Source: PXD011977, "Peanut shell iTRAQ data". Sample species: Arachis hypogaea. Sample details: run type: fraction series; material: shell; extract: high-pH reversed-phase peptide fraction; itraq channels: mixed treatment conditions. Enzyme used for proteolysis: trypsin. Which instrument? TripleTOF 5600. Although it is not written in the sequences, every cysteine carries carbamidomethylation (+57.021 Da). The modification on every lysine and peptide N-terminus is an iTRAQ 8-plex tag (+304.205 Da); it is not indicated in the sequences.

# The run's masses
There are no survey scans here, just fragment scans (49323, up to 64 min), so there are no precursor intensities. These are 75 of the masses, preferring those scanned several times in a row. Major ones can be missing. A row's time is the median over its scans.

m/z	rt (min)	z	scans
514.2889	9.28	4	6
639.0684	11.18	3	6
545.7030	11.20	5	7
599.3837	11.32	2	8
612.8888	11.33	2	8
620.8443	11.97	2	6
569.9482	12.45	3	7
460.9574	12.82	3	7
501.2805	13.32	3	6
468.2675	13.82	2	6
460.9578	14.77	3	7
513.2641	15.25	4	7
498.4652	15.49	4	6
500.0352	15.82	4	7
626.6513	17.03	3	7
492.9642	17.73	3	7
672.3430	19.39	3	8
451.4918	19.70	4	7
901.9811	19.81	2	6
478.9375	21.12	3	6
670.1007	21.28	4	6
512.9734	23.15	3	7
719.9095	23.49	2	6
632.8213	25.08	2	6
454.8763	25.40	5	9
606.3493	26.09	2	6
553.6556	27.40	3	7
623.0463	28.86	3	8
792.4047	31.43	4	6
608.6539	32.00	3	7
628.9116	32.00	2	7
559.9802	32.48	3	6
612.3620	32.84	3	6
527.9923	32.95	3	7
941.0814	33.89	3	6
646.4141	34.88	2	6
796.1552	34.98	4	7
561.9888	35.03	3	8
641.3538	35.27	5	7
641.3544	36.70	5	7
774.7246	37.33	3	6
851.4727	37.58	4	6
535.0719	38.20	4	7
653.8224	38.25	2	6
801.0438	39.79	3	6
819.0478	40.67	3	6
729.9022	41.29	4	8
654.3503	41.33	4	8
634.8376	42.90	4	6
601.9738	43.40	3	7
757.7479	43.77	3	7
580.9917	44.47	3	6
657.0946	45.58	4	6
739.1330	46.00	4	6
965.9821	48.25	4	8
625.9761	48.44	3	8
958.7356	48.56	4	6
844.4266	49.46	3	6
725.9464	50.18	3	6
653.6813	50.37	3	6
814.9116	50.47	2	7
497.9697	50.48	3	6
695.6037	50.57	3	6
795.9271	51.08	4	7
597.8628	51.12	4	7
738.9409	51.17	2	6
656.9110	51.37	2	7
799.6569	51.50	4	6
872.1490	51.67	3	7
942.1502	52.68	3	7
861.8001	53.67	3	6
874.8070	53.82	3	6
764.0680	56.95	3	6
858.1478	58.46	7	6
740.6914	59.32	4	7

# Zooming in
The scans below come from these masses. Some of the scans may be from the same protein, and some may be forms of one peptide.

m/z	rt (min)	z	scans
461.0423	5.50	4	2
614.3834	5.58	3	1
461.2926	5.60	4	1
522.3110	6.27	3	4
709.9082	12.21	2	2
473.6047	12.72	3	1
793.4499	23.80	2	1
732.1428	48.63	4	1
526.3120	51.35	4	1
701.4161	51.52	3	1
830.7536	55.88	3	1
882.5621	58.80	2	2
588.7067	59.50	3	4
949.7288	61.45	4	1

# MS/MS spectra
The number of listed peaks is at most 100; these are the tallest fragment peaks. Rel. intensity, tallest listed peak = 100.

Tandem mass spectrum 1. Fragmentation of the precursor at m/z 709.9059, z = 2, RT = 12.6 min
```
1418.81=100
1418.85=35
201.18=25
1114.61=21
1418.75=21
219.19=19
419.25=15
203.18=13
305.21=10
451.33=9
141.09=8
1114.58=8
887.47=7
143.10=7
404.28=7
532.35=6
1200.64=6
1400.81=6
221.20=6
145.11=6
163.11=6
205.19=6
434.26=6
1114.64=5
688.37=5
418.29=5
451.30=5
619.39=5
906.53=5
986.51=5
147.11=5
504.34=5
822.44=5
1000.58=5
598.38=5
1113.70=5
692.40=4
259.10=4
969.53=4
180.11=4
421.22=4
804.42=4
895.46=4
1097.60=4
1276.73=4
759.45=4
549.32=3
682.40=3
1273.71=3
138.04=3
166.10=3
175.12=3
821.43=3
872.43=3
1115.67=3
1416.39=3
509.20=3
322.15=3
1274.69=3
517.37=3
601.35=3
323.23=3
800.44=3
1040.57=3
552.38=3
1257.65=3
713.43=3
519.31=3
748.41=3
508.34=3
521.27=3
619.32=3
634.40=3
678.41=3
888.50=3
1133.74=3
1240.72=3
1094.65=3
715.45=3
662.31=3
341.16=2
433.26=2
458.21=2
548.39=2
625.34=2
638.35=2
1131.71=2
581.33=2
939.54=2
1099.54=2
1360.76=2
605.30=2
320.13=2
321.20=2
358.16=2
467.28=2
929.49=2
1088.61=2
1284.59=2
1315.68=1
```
Peak labels:
| m/z | ion |
|---|---|
| 419.25 | b1+ |
| 504.34 | a2+ |
| 598.38 | y2+ |
| 601.35 | b3-H2O+ |
| 800.44 | y4+ |
| 821.43 | b5+ |
| 887.47 | y5+ |
Peptide: NLSSDFK
How sure: 90%
Competing matches: none found

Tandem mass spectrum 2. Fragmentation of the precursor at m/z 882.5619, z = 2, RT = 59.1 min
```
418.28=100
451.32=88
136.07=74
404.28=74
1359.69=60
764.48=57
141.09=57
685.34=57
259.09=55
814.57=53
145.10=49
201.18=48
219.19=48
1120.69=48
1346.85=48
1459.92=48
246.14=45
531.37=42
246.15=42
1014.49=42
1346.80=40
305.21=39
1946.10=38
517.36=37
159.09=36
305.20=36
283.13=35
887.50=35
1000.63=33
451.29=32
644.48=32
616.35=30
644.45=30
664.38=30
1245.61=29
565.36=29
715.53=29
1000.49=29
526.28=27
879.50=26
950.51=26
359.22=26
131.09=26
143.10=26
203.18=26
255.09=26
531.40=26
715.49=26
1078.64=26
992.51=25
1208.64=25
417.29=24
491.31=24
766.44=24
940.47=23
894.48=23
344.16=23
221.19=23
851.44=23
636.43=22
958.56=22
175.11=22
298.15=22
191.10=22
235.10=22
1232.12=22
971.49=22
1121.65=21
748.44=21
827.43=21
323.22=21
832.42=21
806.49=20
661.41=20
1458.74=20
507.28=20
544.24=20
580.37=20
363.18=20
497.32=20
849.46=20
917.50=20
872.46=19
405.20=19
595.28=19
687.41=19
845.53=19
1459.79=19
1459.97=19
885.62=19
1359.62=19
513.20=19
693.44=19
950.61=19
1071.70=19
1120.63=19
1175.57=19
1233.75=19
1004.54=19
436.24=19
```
Peak labels:
| m/z | ion |
|---|---|
| 305.21 | intact tag |
| 451.32 | y1+ |
| 580.37 | y2+ |
| 693.44 | y3+ |
| 715.49 | b4+ |
| 764.48 | y4+ |
| 814.57 | b5+ |
| 879.50 | y5+ |
| 885.62 | b6+ |
| 1000.63 | b7+ |
| 1233.75 | y9+ |
| 1346.80 | y10+ |
Peptide: ILLAVADALEK
How sure: 90%
Competing matches: none found

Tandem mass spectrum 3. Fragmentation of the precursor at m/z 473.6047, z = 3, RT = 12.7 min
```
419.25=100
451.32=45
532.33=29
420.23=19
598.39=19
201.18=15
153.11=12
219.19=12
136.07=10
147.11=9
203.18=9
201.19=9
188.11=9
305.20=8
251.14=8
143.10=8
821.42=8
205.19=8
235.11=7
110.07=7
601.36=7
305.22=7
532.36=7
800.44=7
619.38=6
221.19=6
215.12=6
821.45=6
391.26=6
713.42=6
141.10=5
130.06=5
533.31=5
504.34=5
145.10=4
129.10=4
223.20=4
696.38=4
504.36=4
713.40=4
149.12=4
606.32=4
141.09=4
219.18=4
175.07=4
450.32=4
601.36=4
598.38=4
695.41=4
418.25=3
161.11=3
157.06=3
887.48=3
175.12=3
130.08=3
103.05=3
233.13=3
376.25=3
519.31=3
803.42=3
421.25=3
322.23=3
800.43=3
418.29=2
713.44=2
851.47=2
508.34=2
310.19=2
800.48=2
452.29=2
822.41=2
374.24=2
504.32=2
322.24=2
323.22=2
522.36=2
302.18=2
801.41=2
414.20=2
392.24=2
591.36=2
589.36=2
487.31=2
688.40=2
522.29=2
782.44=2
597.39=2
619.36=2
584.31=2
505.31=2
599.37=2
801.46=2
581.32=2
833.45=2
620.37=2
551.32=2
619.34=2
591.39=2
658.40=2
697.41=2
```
The same neutral mass as scan 1, at another charge and at about the same time. Recurring here: that scan's b1+, b5+, y2+, y4+ and y5+.
Peak labels:
| m/z | ion |
|---|---|
| 391.26 | a1+ |
| 419.25 | b1+ |
| 451.32 | y1+ |
| 504.34 | a2+ |
| 598.39 | y2+ |
| 601.36 | b3-H2O+ |
| 619.38 | b3+ |
| 688.40 | b4-H2O+ |
| 695.41 | y3-H2O+ |
| 696.38 | y3-NH3+ |
| 713.40 | y3+ |
| 782.44 | y4-H2O+ |
| 800.44 | y4+ |
| 803.42 | b5-H2O+ |
| 821.42 | b5+ |
| 887.48 | y5+ |
Peptide: NLSSDFK
How sure: 99%
Competing matches: none found

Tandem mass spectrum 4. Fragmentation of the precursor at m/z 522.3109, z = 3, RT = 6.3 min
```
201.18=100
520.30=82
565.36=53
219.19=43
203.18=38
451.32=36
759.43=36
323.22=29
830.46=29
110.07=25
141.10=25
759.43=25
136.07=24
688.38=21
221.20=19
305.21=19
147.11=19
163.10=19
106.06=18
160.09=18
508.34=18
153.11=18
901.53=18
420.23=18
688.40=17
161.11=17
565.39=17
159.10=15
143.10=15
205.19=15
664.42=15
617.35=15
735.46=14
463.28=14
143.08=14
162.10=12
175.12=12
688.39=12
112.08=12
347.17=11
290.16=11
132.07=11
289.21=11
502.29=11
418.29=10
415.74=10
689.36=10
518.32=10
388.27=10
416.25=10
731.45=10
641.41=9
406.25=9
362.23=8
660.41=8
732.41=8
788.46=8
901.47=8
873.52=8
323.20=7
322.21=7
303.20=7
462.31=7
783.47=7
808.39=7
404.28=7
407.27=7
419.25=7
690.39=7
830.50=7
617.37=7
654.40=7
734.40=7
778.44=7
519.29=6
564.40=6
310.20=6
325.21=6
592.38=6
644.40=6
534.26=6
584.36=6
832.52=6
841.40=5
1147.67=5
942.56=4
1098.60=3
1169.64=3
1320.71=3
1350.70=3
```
Peak labels:
| m/z | ion |
|---|---|
| 305.21 | intact tag |
| 406.25 | b1+ |
| 451.32 | y1+ |
| 463.28 | b2+ |
| 502.29 | b3-H2O+ |
| 508.34 | y2+ |
| 520.30 | b3+ |
| 565.36 | y3+ |
| 617.35 | b4+ |
| 664.42 | y4+ |
| 688.39 | b5+ |
| 735.46 | y5+ |
| 759.43 | b6+ |
| 830.46 | b7+ |
Peptide: TGGPAAAAVGGK
How sure: 99%
Competing matches: none found

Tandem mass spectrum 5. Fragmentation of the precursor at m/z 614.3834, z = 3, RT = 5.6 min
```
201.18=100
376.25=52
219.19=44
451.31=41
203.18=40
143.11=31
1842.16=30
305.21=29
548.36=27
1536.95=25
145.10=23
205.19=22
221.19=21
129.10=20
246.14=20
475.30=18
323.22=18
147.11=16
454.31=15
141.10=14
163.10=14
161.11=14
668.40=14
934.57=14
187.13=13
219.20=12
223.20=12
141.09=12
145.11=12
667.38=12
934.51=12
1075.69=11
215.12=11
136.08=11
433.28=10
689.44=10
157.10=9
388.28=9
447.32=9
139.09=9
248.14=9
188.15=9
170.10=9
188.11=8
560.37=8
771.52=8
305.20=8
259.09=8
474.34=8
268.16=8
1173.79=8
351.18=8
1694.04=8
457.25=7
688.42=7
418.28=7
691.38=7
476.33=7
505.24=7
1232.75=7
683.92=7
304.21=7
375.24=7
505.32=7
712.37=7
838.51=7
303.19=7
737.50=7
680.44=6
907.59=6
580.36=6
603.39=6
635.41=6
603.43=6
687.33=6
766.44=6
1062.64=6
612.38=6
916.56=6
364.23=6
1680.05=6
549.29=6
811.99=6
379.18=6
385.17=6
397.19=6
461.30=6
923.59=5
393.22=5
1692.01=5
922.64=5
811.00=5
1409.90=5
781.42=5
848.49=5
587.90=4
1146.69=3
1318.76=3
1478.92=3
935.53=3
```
Peak labels:
| m/z | ion |
|---|---|
| 376.25 | b1+ |
| 447.32 | a2+ |
| 451.31 | y1+ |
| 454.31 | b3++ |
| 580.36 | y2+ |
| 587.90 | b6++ |
| 667.38 | y3+ |
| 683.92 | y7++ |
| 916.56 | y6-H2O+ |
| 934.57 | y6+ |
| 1075.69 | b5+ |
Peptide: AVKPAVSEK
How sure: 90%
Competing matches: none found

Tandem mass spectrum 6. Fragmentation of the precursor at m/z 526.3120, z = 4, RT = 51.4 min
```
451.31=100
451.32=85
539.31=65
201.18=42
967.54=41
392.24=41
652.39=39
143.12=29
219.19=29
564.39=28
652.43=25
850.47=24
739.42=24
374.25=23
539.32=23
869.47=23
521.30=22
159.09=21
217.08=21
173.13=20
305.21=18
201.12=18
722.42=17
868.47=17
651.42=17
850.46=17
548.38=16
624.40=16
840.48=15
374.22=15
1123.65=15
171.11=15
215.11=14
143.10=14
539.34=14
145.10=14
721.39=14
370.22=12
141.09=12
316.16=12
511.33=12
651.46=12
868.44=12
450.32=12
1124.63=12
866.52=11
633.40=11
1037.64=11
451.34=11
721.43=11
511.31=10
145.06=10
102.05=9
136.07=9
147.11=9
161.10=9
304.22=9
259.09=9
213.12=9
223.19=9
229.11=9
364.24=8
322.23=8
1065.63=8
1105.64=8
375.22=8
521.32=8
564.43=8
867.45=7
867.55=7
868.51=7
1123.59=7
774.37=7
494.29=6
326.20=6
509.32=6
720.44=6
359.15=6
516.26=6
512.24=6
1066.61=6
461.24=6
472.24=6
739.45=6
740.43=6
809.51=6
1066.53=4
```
Peak labels:
| m/z | ion |
|---|---|
| 305.21 | intact tag |
| 392.24 | b1+ |
| 451.32 | y1+ |
| 521.30 | b2-H2O+ |
| 539.31 | b2+ |
| 564.39 | y2+ |
| 624.40 | a3+ |
| 652.39 | b3+ |
| 721.43 | b4-H2O+ |
| 739.42 | b4+ |
| 809.51 | y5+ |
| 850.46 | b5-H2O+ |
| 866.52 | y6+ |
| 868.47 | b5+ |
| 967.54 | b6+ |
| 1066.61 | b7+ |
| 1105.64 | b8-H2O+ |
Peptide: SFISEVVGIGSASIK
How sure: 99%
Competing matches: none found

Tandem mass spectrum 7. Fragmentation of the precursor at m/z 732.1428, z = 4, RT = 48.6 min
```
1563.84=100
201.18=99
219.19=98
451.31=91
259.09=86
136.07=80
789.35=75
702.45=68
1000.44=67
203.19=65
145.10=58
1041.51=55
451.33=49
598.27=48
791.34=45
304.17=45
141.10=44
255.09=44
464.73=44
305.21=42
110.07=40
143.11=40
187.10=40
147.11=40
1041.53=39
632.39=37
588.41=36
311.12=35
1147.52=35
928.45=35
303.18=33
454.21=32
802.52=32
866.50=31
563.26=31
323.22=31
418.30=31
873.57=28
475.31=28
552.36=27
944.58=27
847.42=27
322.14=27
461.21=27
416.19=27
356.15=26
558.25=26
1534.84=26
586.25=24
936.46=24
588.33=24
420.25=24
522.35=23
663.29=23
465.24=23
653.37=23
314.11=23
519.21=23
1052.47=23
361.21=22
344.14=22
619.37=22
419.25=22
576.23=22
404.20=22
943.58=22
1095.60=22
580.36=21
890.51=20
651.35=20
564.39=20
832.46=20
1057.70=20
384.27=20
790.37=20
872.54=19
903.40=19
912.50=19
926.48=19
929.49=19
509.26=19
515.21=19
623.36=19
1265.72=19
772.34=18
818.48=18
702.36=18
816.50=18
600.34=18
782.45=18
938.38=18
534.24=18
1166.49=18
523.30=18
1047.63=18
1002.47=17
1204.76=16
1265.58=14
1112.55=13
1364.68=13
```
Peak labels:
| m/z | ion |
|---|---|
| 136.07 | imm. Y |
| 303.18 | y2+ |
| 563.26 | y4+ |
| 772.34 | y6-NH3+ |
| 789.35 | y6+ |
| 903.40 | y7+ |
| 1000.44 | y8+ |
| 1047.63 | b3+ |
| 1147.52 | y9+ |
| 1563.84 | b7+ |
Peptide: KYFTWDNVLFPNPEEMQR via the M+3 peak
How sure: 65%
Competing matches: KYFTWDN[Deamidated]VLFPNPEEMQR via the M+2 peak, 10%; none of these, 25%
Either deamidation, or the instrument picked a heavier isotope.

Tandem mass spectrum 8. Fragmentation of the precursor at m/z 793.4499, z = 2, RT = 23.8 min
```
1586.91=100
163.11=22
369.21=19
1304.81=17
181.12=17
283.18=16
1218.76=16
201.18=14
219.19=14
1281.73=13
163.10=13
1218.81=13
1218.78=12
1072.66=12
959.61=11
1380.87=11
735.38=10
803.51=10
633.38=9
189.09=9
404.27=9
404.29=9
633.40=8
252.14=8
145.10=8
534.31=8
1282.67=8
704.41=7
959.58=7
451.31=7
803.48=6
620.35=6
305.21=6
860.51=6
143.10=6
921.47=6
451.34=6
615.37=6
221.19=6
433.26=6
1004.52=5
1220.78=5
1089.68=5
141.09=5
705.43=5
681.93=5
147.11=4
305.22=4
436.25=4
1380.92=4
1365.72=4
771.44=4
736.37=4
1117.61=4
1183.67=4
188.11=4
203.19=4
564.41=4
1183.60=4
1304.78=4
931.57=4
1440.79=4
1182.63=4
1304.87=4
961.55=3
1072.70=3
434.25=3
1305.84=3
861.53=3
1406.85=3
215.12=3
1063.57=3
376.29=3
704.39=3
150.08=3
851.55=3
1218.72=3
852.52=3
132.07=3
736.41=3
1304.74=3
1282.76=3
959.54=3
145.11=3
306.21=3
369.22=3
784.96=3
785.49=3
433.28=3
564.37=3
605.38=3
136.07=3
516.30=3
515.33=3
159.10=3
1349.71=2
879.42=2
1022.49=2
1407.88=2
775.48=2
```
Peak labels:
| m/z | ion |
|---|---|
| 376.29 | a1+ |
| 404.27 | b1+ |
| 451.31 | y1+ |
| 564.41 | y2+ |
| 620.35 | b3+ |
| 735.38 | b4+ |
| 921.47 | b5+ |
| 1022.49 | b6+ |
| 1063.57 | y6-H2O+ |
| 1182.63 | y7+ |
Peptide: VTDDWTIK
How sure: 90%
Competing matches: none found

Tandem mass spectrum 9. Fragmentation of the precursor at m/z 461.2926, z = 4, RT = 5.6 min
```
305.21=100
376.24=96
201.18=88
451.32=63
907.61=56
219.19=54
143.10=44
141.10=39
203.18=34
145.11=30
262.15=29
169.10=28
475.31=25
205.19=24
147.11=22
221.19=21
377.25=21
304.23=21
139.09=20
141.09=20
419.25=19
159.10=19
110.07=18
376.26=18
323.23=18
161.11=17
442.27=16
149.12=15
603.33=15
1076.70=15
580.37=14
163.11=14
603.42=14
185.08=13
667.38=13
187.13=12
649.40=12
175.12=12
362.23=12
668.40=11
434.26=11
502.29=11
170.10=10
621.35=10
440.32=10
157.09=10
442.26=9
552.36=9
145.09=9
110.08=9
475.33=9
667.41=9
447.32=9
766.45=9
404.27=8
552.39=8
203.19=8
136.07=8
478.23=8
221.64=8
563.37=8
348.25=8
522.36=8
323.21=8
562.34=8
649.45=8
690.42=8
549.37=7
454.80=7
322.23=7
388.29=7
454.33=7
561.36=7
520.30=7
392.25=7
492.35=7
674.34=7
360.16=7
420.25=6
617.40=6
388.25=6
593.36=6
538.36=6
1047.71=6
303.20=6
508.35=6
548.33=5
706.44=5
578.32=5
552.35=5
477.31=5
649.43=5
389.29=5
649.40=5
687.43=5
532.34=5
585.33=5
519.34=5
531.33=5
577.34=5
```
Peak labels:
| m/z | ion |
|---|---|
| 348.25 | a1+ |
| 376.24 | b1+ |
| 419.25 | y5++ |
| 447.32 | a2+ |
| 451.32 | y1+ |
| 475.31 | b2+ |
| 538.36 | b5++ |
| 562.34 | y2-H2O+ |
| 580.37 | y2+ |
| 667.38 | y3+ |
| 687.43 | b8-NH3++ |
| 766.45 | y4+ |
| 907.61 | b3+ |
Peptide: AVKPAVSEK via the M+1 peak
How sure: 99%
Competing matches: none found

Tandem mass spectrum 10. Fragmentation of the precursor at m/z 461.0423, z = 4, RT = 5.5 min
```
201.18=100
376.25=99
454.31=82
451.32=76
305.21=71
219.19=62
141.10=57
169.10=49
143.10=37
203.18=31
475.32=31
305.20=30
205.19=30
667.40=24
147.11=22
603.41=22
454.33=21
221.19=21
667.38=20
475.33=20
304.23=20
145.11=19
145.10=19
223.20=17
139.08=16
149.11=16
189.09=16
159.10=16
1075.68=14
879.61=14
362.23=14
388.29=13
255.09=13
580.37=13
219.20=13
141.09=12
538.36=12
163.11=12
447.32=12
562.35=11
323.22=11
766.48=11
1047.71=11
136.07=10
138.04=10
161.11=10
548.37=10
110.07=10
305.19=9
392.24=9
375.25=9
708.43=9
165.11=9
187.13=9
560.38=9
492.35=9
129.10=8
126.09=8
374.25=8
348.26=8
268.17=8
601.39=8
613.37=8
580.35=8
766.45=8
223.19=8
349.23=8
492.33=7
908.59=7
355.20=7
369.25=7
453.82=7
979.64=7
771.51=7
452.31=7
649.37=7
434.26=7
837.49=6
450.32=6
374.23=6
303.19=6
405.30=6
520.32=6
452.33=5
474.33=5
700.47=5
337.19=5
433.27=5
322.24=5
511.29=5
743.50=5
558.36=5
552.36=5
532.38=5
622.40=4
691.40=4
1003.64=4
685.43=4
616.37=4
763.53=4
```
The same neutral mass as scan 5, at another charge and at about the same time. Recurring here: that scan's b1+, b3++, y1+ and y2+.
Peak labels:
| m/z | ion |
|---|---|
| 305.21 | intact tag |
| 348.26 | a1+ |
| 355.20 | int. PAVS |
| 376.25 | b1+ |
| 447.32 | a2+ |
| 451.32 | y1+ |
| 454.31 | b3++ |
| 475.32 | b2+ |
| 538.36 | b5++ |
| 562.35 | y2-H2O+ |
| 580.37 | y2+ |
| 601.39 | int. KPA |
| 622.40 | b7-H2O++ |
| 667.40 | y3+ |
| 766.45 | y4+ |
| 837.49 | y5+ |
| 879.61 | a3+ |
Peptide: AVKPAVSEK
How sure: 99%
Competing matches: none found

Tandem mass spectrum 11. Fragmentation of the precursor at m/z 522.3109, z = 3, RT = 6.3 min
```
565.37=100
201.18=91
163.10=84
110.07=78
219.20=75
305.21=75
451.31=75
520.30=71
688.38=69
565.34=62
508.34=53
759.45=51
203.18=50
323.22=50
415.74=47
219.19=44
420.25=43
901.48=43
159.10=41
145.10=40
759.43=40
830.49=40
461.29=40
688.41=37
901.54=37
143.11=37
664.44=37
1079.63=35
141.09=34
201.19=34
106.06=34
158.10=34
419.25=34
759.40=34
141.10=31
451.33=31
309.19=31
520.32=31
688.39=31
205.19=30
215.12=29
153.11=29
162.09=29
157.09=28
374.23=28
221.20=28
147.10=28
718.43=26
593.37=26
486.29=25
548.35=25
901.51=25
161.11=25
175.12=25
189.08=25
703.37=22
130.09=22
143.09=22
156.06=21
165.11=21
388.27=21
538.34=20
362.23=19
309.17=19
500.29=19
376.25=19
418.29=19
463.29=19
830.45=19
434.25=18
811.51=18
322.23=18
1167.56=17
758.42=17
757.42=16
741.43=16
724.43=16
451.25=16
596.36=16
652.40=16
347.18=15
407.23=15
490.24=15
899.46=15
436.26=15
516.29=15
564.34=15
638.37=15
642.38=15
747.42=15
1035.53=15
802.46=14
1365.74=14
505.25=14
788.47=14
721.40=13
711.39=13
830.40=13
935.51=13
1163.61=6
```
Same precursor as scan 4 and at about the same time. Shared peaks include scan 4's b2+, b3+, b5+, b6+, b7+, y1+ and y2+.
Peak labels:
| m/z | ion |
|---|---|
| 305.21 | intact tag |
| 451.33 | y1+ |
| 463.29 | b2+ |
| 508.34 | y2+ |
| 520.30 | b3+ |
| 664.44 | y4+ |
| 688.39 | b5+ |
| 741.43 | b6-H2O+ |
| 759.43 | b6+ |
| 830.45 | b7+ |
| 901.51 | b8+ |
Peptide: TGGPAAAAVGGK
How sure: 90%
Competing matches: none found

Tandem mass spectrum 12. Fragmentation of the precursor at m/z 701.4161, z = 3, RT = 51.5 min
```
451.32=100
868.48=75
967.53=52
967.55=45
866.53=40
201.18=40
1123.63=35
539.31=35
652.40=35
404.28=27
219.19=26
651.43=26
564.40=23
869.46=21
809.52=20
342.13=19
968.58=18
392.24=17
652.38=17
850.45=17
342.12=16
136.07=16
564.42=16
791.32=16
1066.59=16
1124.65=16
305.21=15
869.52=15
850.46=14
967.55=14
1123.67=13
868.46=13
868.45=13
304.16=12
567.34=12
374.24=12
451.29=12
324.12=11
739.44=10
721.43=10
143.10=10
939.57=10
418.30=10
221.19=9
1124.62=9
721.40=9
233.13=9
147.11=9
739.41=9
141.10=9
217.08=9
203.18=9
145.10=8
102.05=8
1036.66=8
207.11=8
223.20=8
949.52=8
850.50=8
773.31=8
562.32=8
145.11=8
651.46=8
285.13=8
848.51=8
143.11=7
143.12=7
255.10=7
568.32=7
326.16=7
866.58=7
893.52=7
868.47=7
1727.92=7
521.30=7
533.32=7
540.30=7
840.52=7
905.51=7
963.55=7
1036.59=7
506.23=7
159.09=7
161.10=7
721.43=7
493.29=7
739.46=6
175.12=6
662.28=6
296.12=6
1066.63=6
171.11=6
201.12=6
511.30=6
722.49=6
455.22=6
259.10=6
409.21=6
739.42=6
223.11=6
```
The same neutral mass as scan 6, at another charge and at about the same time. Shared peaks include that scan's b2+, b3+, b4+, b5+, b6+, y1+, y2+ and y6+.
Peak labels:
| m/z | ion |
|---|---|
| 102.05 | imm. E |
| 392.24 | b1+ |
| 451.32 | y1+ |
| 521.30 | b2-H2O+ |
| 539.31 | b2+ |
| 564.40 | y2+ |
| 651.43 | y3+ |
| 652.40 | b3+ |
| 739.42 | b4+ |
| 848.51 | y6-H2O+ |
| 850.46 | b5-H2O+ |
| 866.53 | y6+ |
| 868.47 | b5+ |
| 949.52 | b6-H2O+ |
| 967.55 | b6+ |
| 1123.63 | b8+ |
Peptide: SFISEVVGIGSASIK
How sure: 99%
Competing matches: none found

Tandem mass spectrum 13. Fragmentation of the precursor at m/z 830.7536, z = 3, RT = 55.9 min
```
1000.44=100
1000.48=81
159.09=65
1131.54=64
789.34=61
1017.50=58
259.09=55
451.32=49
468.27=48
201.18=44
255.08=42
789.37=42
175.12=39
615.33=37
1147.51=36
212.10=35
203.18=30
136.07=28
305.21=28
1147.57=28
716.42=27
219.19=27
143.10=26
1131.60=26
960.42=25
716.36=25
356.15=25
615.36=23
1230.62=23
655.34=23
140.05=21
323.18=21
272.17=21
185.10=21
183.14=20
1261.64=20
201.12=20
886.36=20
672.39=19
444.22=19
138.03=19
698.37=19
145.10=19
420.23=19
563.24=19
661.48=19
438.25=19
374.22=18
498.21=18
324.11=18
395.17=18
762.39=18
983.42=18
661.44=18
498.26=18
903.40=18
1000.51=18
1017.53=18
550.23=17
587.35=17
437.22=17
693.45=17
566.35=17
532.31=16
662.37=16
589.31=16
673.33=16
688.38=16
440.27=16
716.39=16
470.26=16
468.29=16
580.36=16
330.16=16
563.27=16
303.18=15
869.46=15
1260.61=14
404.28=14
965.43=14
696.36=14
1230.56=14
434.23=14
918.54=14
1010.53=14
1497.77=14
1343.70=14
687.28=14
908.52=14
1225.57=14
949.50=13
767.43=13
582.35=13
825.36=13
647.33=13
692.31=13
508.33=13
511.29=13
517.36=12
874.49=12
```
Peak labels:
| m/z | ion |
|---|---|
| 136.07 | imm. Y |
| 159.09 | imm. W |
| 175.12 | y1+ |
| 303.18 | y2+ |
| 356.15 | int. PEE |
| 434.23 | y3+ |
| 440.27 | a1+ |
| 468.27 | b1+ |
| 550.23 | int. FTWD |
| 587.35 | a2+ |
| 615.36 | b2+ |
| 692.31 | y5+ |
| 698.37 | b3-H2O+ |
| 716.39 | b3+ |
| 789.34 | y6+ |
| 886.36 | y7-NH3+ |
| 903.40 | y7+ |
| 983.42 | y8-NH3+ |
| 1000.44 | y8+ |
| 1017.50 | b5+ |
| 1131.54 | b6+ |
| 1147.51 | y9+ |
| 1230.62 | b7+ |
| 1260.61 | y10+ |
| 1343.70 | b8+ |
Peptide: YFTWDNVLFPNPEEMQR
How sure: 90%
Competing matches: none found

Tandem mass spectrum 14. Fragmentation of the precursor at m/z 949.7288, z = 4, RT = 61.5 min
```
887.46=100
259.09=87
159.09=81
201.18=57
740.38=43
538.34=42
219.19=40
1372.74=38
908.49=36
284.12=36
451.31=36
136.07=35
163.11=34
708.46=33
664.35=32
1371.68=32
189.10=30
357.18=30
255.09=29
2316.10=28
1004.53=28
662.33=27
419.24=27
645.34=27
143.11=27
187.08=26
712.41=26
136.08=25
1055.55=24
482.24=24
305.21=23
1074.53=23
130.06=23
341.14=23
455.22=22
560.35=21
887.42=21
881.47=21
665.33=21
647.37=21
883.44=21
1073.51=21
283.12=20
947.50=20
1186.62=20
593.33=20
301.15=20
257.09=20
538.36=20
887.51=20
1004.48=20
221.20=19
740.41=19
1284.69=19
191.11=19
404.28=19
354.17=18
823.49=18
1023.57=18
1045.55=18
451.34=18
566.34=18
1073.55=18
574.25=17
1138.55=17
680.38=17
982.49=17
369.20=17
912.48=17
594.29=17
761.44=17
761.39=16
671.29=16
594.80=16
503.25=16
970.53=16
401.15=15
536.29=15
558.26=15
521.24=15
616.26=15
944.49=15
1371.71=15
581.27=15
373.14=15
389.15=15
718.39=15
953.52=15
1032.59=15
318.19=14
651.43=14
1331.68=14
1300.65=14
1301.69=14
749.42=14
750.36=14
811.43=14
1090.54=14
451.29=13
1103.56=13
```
Peak labels:
| m/z | ion |
|---|---|
| 305.21 | intact tag |
| 451.31 | y1+ |
| 536.29 | b3+ |
| 538.34 | y2+ |
| 651.43 | y3+ |
| 708.46 | y4+ |
| 740.38 | b5+ |
| 823.49 | y5+ |
| 887.46 | b6+ |
| 1023.57 | y7+ |
| 1045.55 | a7+ |
| 1073.55 | b7+ |
| 1186.62 | b8+ |
| 1300.65 | b9+ |
| 1371.71 | b10+ |
Peptide: GSSGFFWLNAAEMQIDVLGSGWDAEN[Deamidated]GISK
How sure: 90%
Competing matches: none found

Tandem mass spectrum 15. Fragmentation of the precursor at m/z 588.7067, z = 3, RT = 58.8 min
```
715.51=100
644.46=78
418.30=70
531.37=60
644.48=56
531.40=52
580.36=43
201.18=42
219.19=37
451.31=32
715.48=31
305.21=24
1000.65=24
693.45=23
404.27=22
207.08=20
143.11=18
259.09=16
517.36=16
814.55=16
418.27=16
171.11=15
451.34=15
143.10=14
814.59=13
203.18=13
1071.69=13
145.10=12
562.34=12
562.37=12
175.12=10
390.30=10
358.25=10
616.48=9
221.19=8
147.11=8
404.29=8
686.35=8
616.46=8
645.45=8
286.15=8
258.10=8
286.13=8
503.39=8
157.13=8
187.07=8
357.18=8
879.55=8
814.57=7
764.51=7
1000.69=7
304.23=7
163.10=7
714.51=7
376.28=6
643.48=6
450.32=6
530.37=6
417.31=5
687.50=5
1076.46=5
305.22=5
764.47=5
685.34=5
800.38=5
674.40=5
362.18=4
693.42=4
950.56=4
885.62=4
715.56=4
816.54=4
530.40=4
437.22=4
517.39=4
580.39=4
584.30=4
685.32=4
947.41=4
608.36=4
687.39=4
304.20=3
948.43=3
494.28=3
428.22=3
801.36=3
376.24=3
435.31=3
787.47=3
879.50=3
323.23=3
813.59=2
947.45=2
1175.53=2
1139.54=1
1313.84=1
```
Same neutral mass as scan 2, at another charge and at about the same time. The peaks in common include that scan's b5+, b6+, b7+, y1+, y2+, y3+, y4+ and y5+.
Peak labels:
| m/z | ion |
|---|---|
| 357.18 | int. AVAD |
| 390.30 | a1+ |
| 418.30 | b1+ |
| 451.31 | y1+ |
| 503.39 | a2+ |
| 531.37 | b2+ |
| 562.34 | y2-H2O+ |
| 580.36 | y2+ |
| 608.36 | y9-H2O++ |
| 644.46 | b3+ |
| 687.50 | a4+ |
| 693.45 | y3+ |
| 715.51 | b4+ |
| 764.47 | y4+ |
| 814.57 | b5+ |
| 879.50 | y5+ |
| 885.62 | b6+ |
| 950.56 | y6+ |
| 1000.65 | b7+ |
| 1071.69 | b8+ |
Peptide: ILLAVADALEK
How sure: 99%
Competing matches: none found

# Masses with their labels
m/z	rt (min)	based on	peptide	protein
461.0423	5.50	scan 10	AVKPAVSEK	YbaK/aminoacyl-tRNA synthetase-associated domain-containing protein (A0A445C9R6)
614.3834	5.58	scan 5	AVKPAVSEK	YbaK/aminoacyl-tRNA synthetase-associated domain-containing protein (A0A445C9R6)
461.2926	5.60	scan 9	AVKPAVSEK via the M+1 peak	YbaK/aminoacyl-tRNA synthetase-associated domain-containing protein (A0A445C9R6)
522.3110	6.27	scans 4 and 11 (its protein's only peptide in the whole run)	TGGPAAAAVGGK	Urease accessory protein UreH-like transmembrane domain-containing protein (A0A445E350) (rests on one peptide)
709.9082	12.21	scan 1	NLSSDFK	YbaK/aminoacyl-tRNA synthetase-associated domain-containing protein (A0A445C9R6)
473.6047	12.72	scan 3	NLSSDFK	YbaK/aminoacyl-tRNA synthetase-associated domain-containing protein (A0A445C9R6)
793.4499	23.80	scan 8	VTDDWTIK	Probable glucan 1,3-alpha-glucosidase (A0A444XX03)
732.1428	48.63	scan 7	KYFTWDNVLFPNPEEMQR via the M+3 peak (uncertain)	Probable glucan 1,3-alpha-glucosidase (A0A444XX03), if the peptide is right
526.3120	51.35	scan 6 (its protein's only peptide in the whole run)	SFISEVVGIGSASIK	VHS domain-containing protein (A0A6B9V3C6) (rests on one peptide)
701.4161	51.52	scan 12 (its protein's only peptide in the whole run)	SFISEVVGIGSASIK	VHS domain-containing protein (A0A6B9V3C6) (rests on one peptide)
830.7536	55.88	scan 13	YFTWDNVLFPNPEEMQR	Probable glucan 1,3-alpha-glucosidase (A0A444XX03)
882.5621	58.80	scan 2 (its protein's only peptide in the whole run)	ILLAVADALEK	Delta-1-pyrroline-5-carboxylate synthase (A0A444ZNE3) (rests on one peptide)
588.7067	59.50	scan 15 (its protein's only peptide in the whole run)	ILLAVADALEK	Delta-1-pyrroline-5-carboxylate synthase (A0A444ZNE3) (rests on one peptide)
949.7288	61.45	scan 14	GSSGFFWLNAAEMQIDVLGSGWDAEN[Deamidated]GISK	Probable glucan 1,3-alpha-glucosidase (A0A444XX03)

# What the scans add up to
- Scans 1, 3, 5, 9 and 10: 2 peptides of YbaK/aminoacyl-tRNA synthetase-associated domain-containing protein (Ahy_A07g033654, A0A445C9R6). These scans cover residues 300-308 and 369-375 of its 401 residues.
- Scans 8, 13 and 14: 3 peptides of Probable glucan 1,3-alpha-glucosidase (Ahy_B08g089200, A0A444XX03). These scans cover residues 292-321, 414-430 and 918-925 of its 927 residues. Scan 7 may belong here too.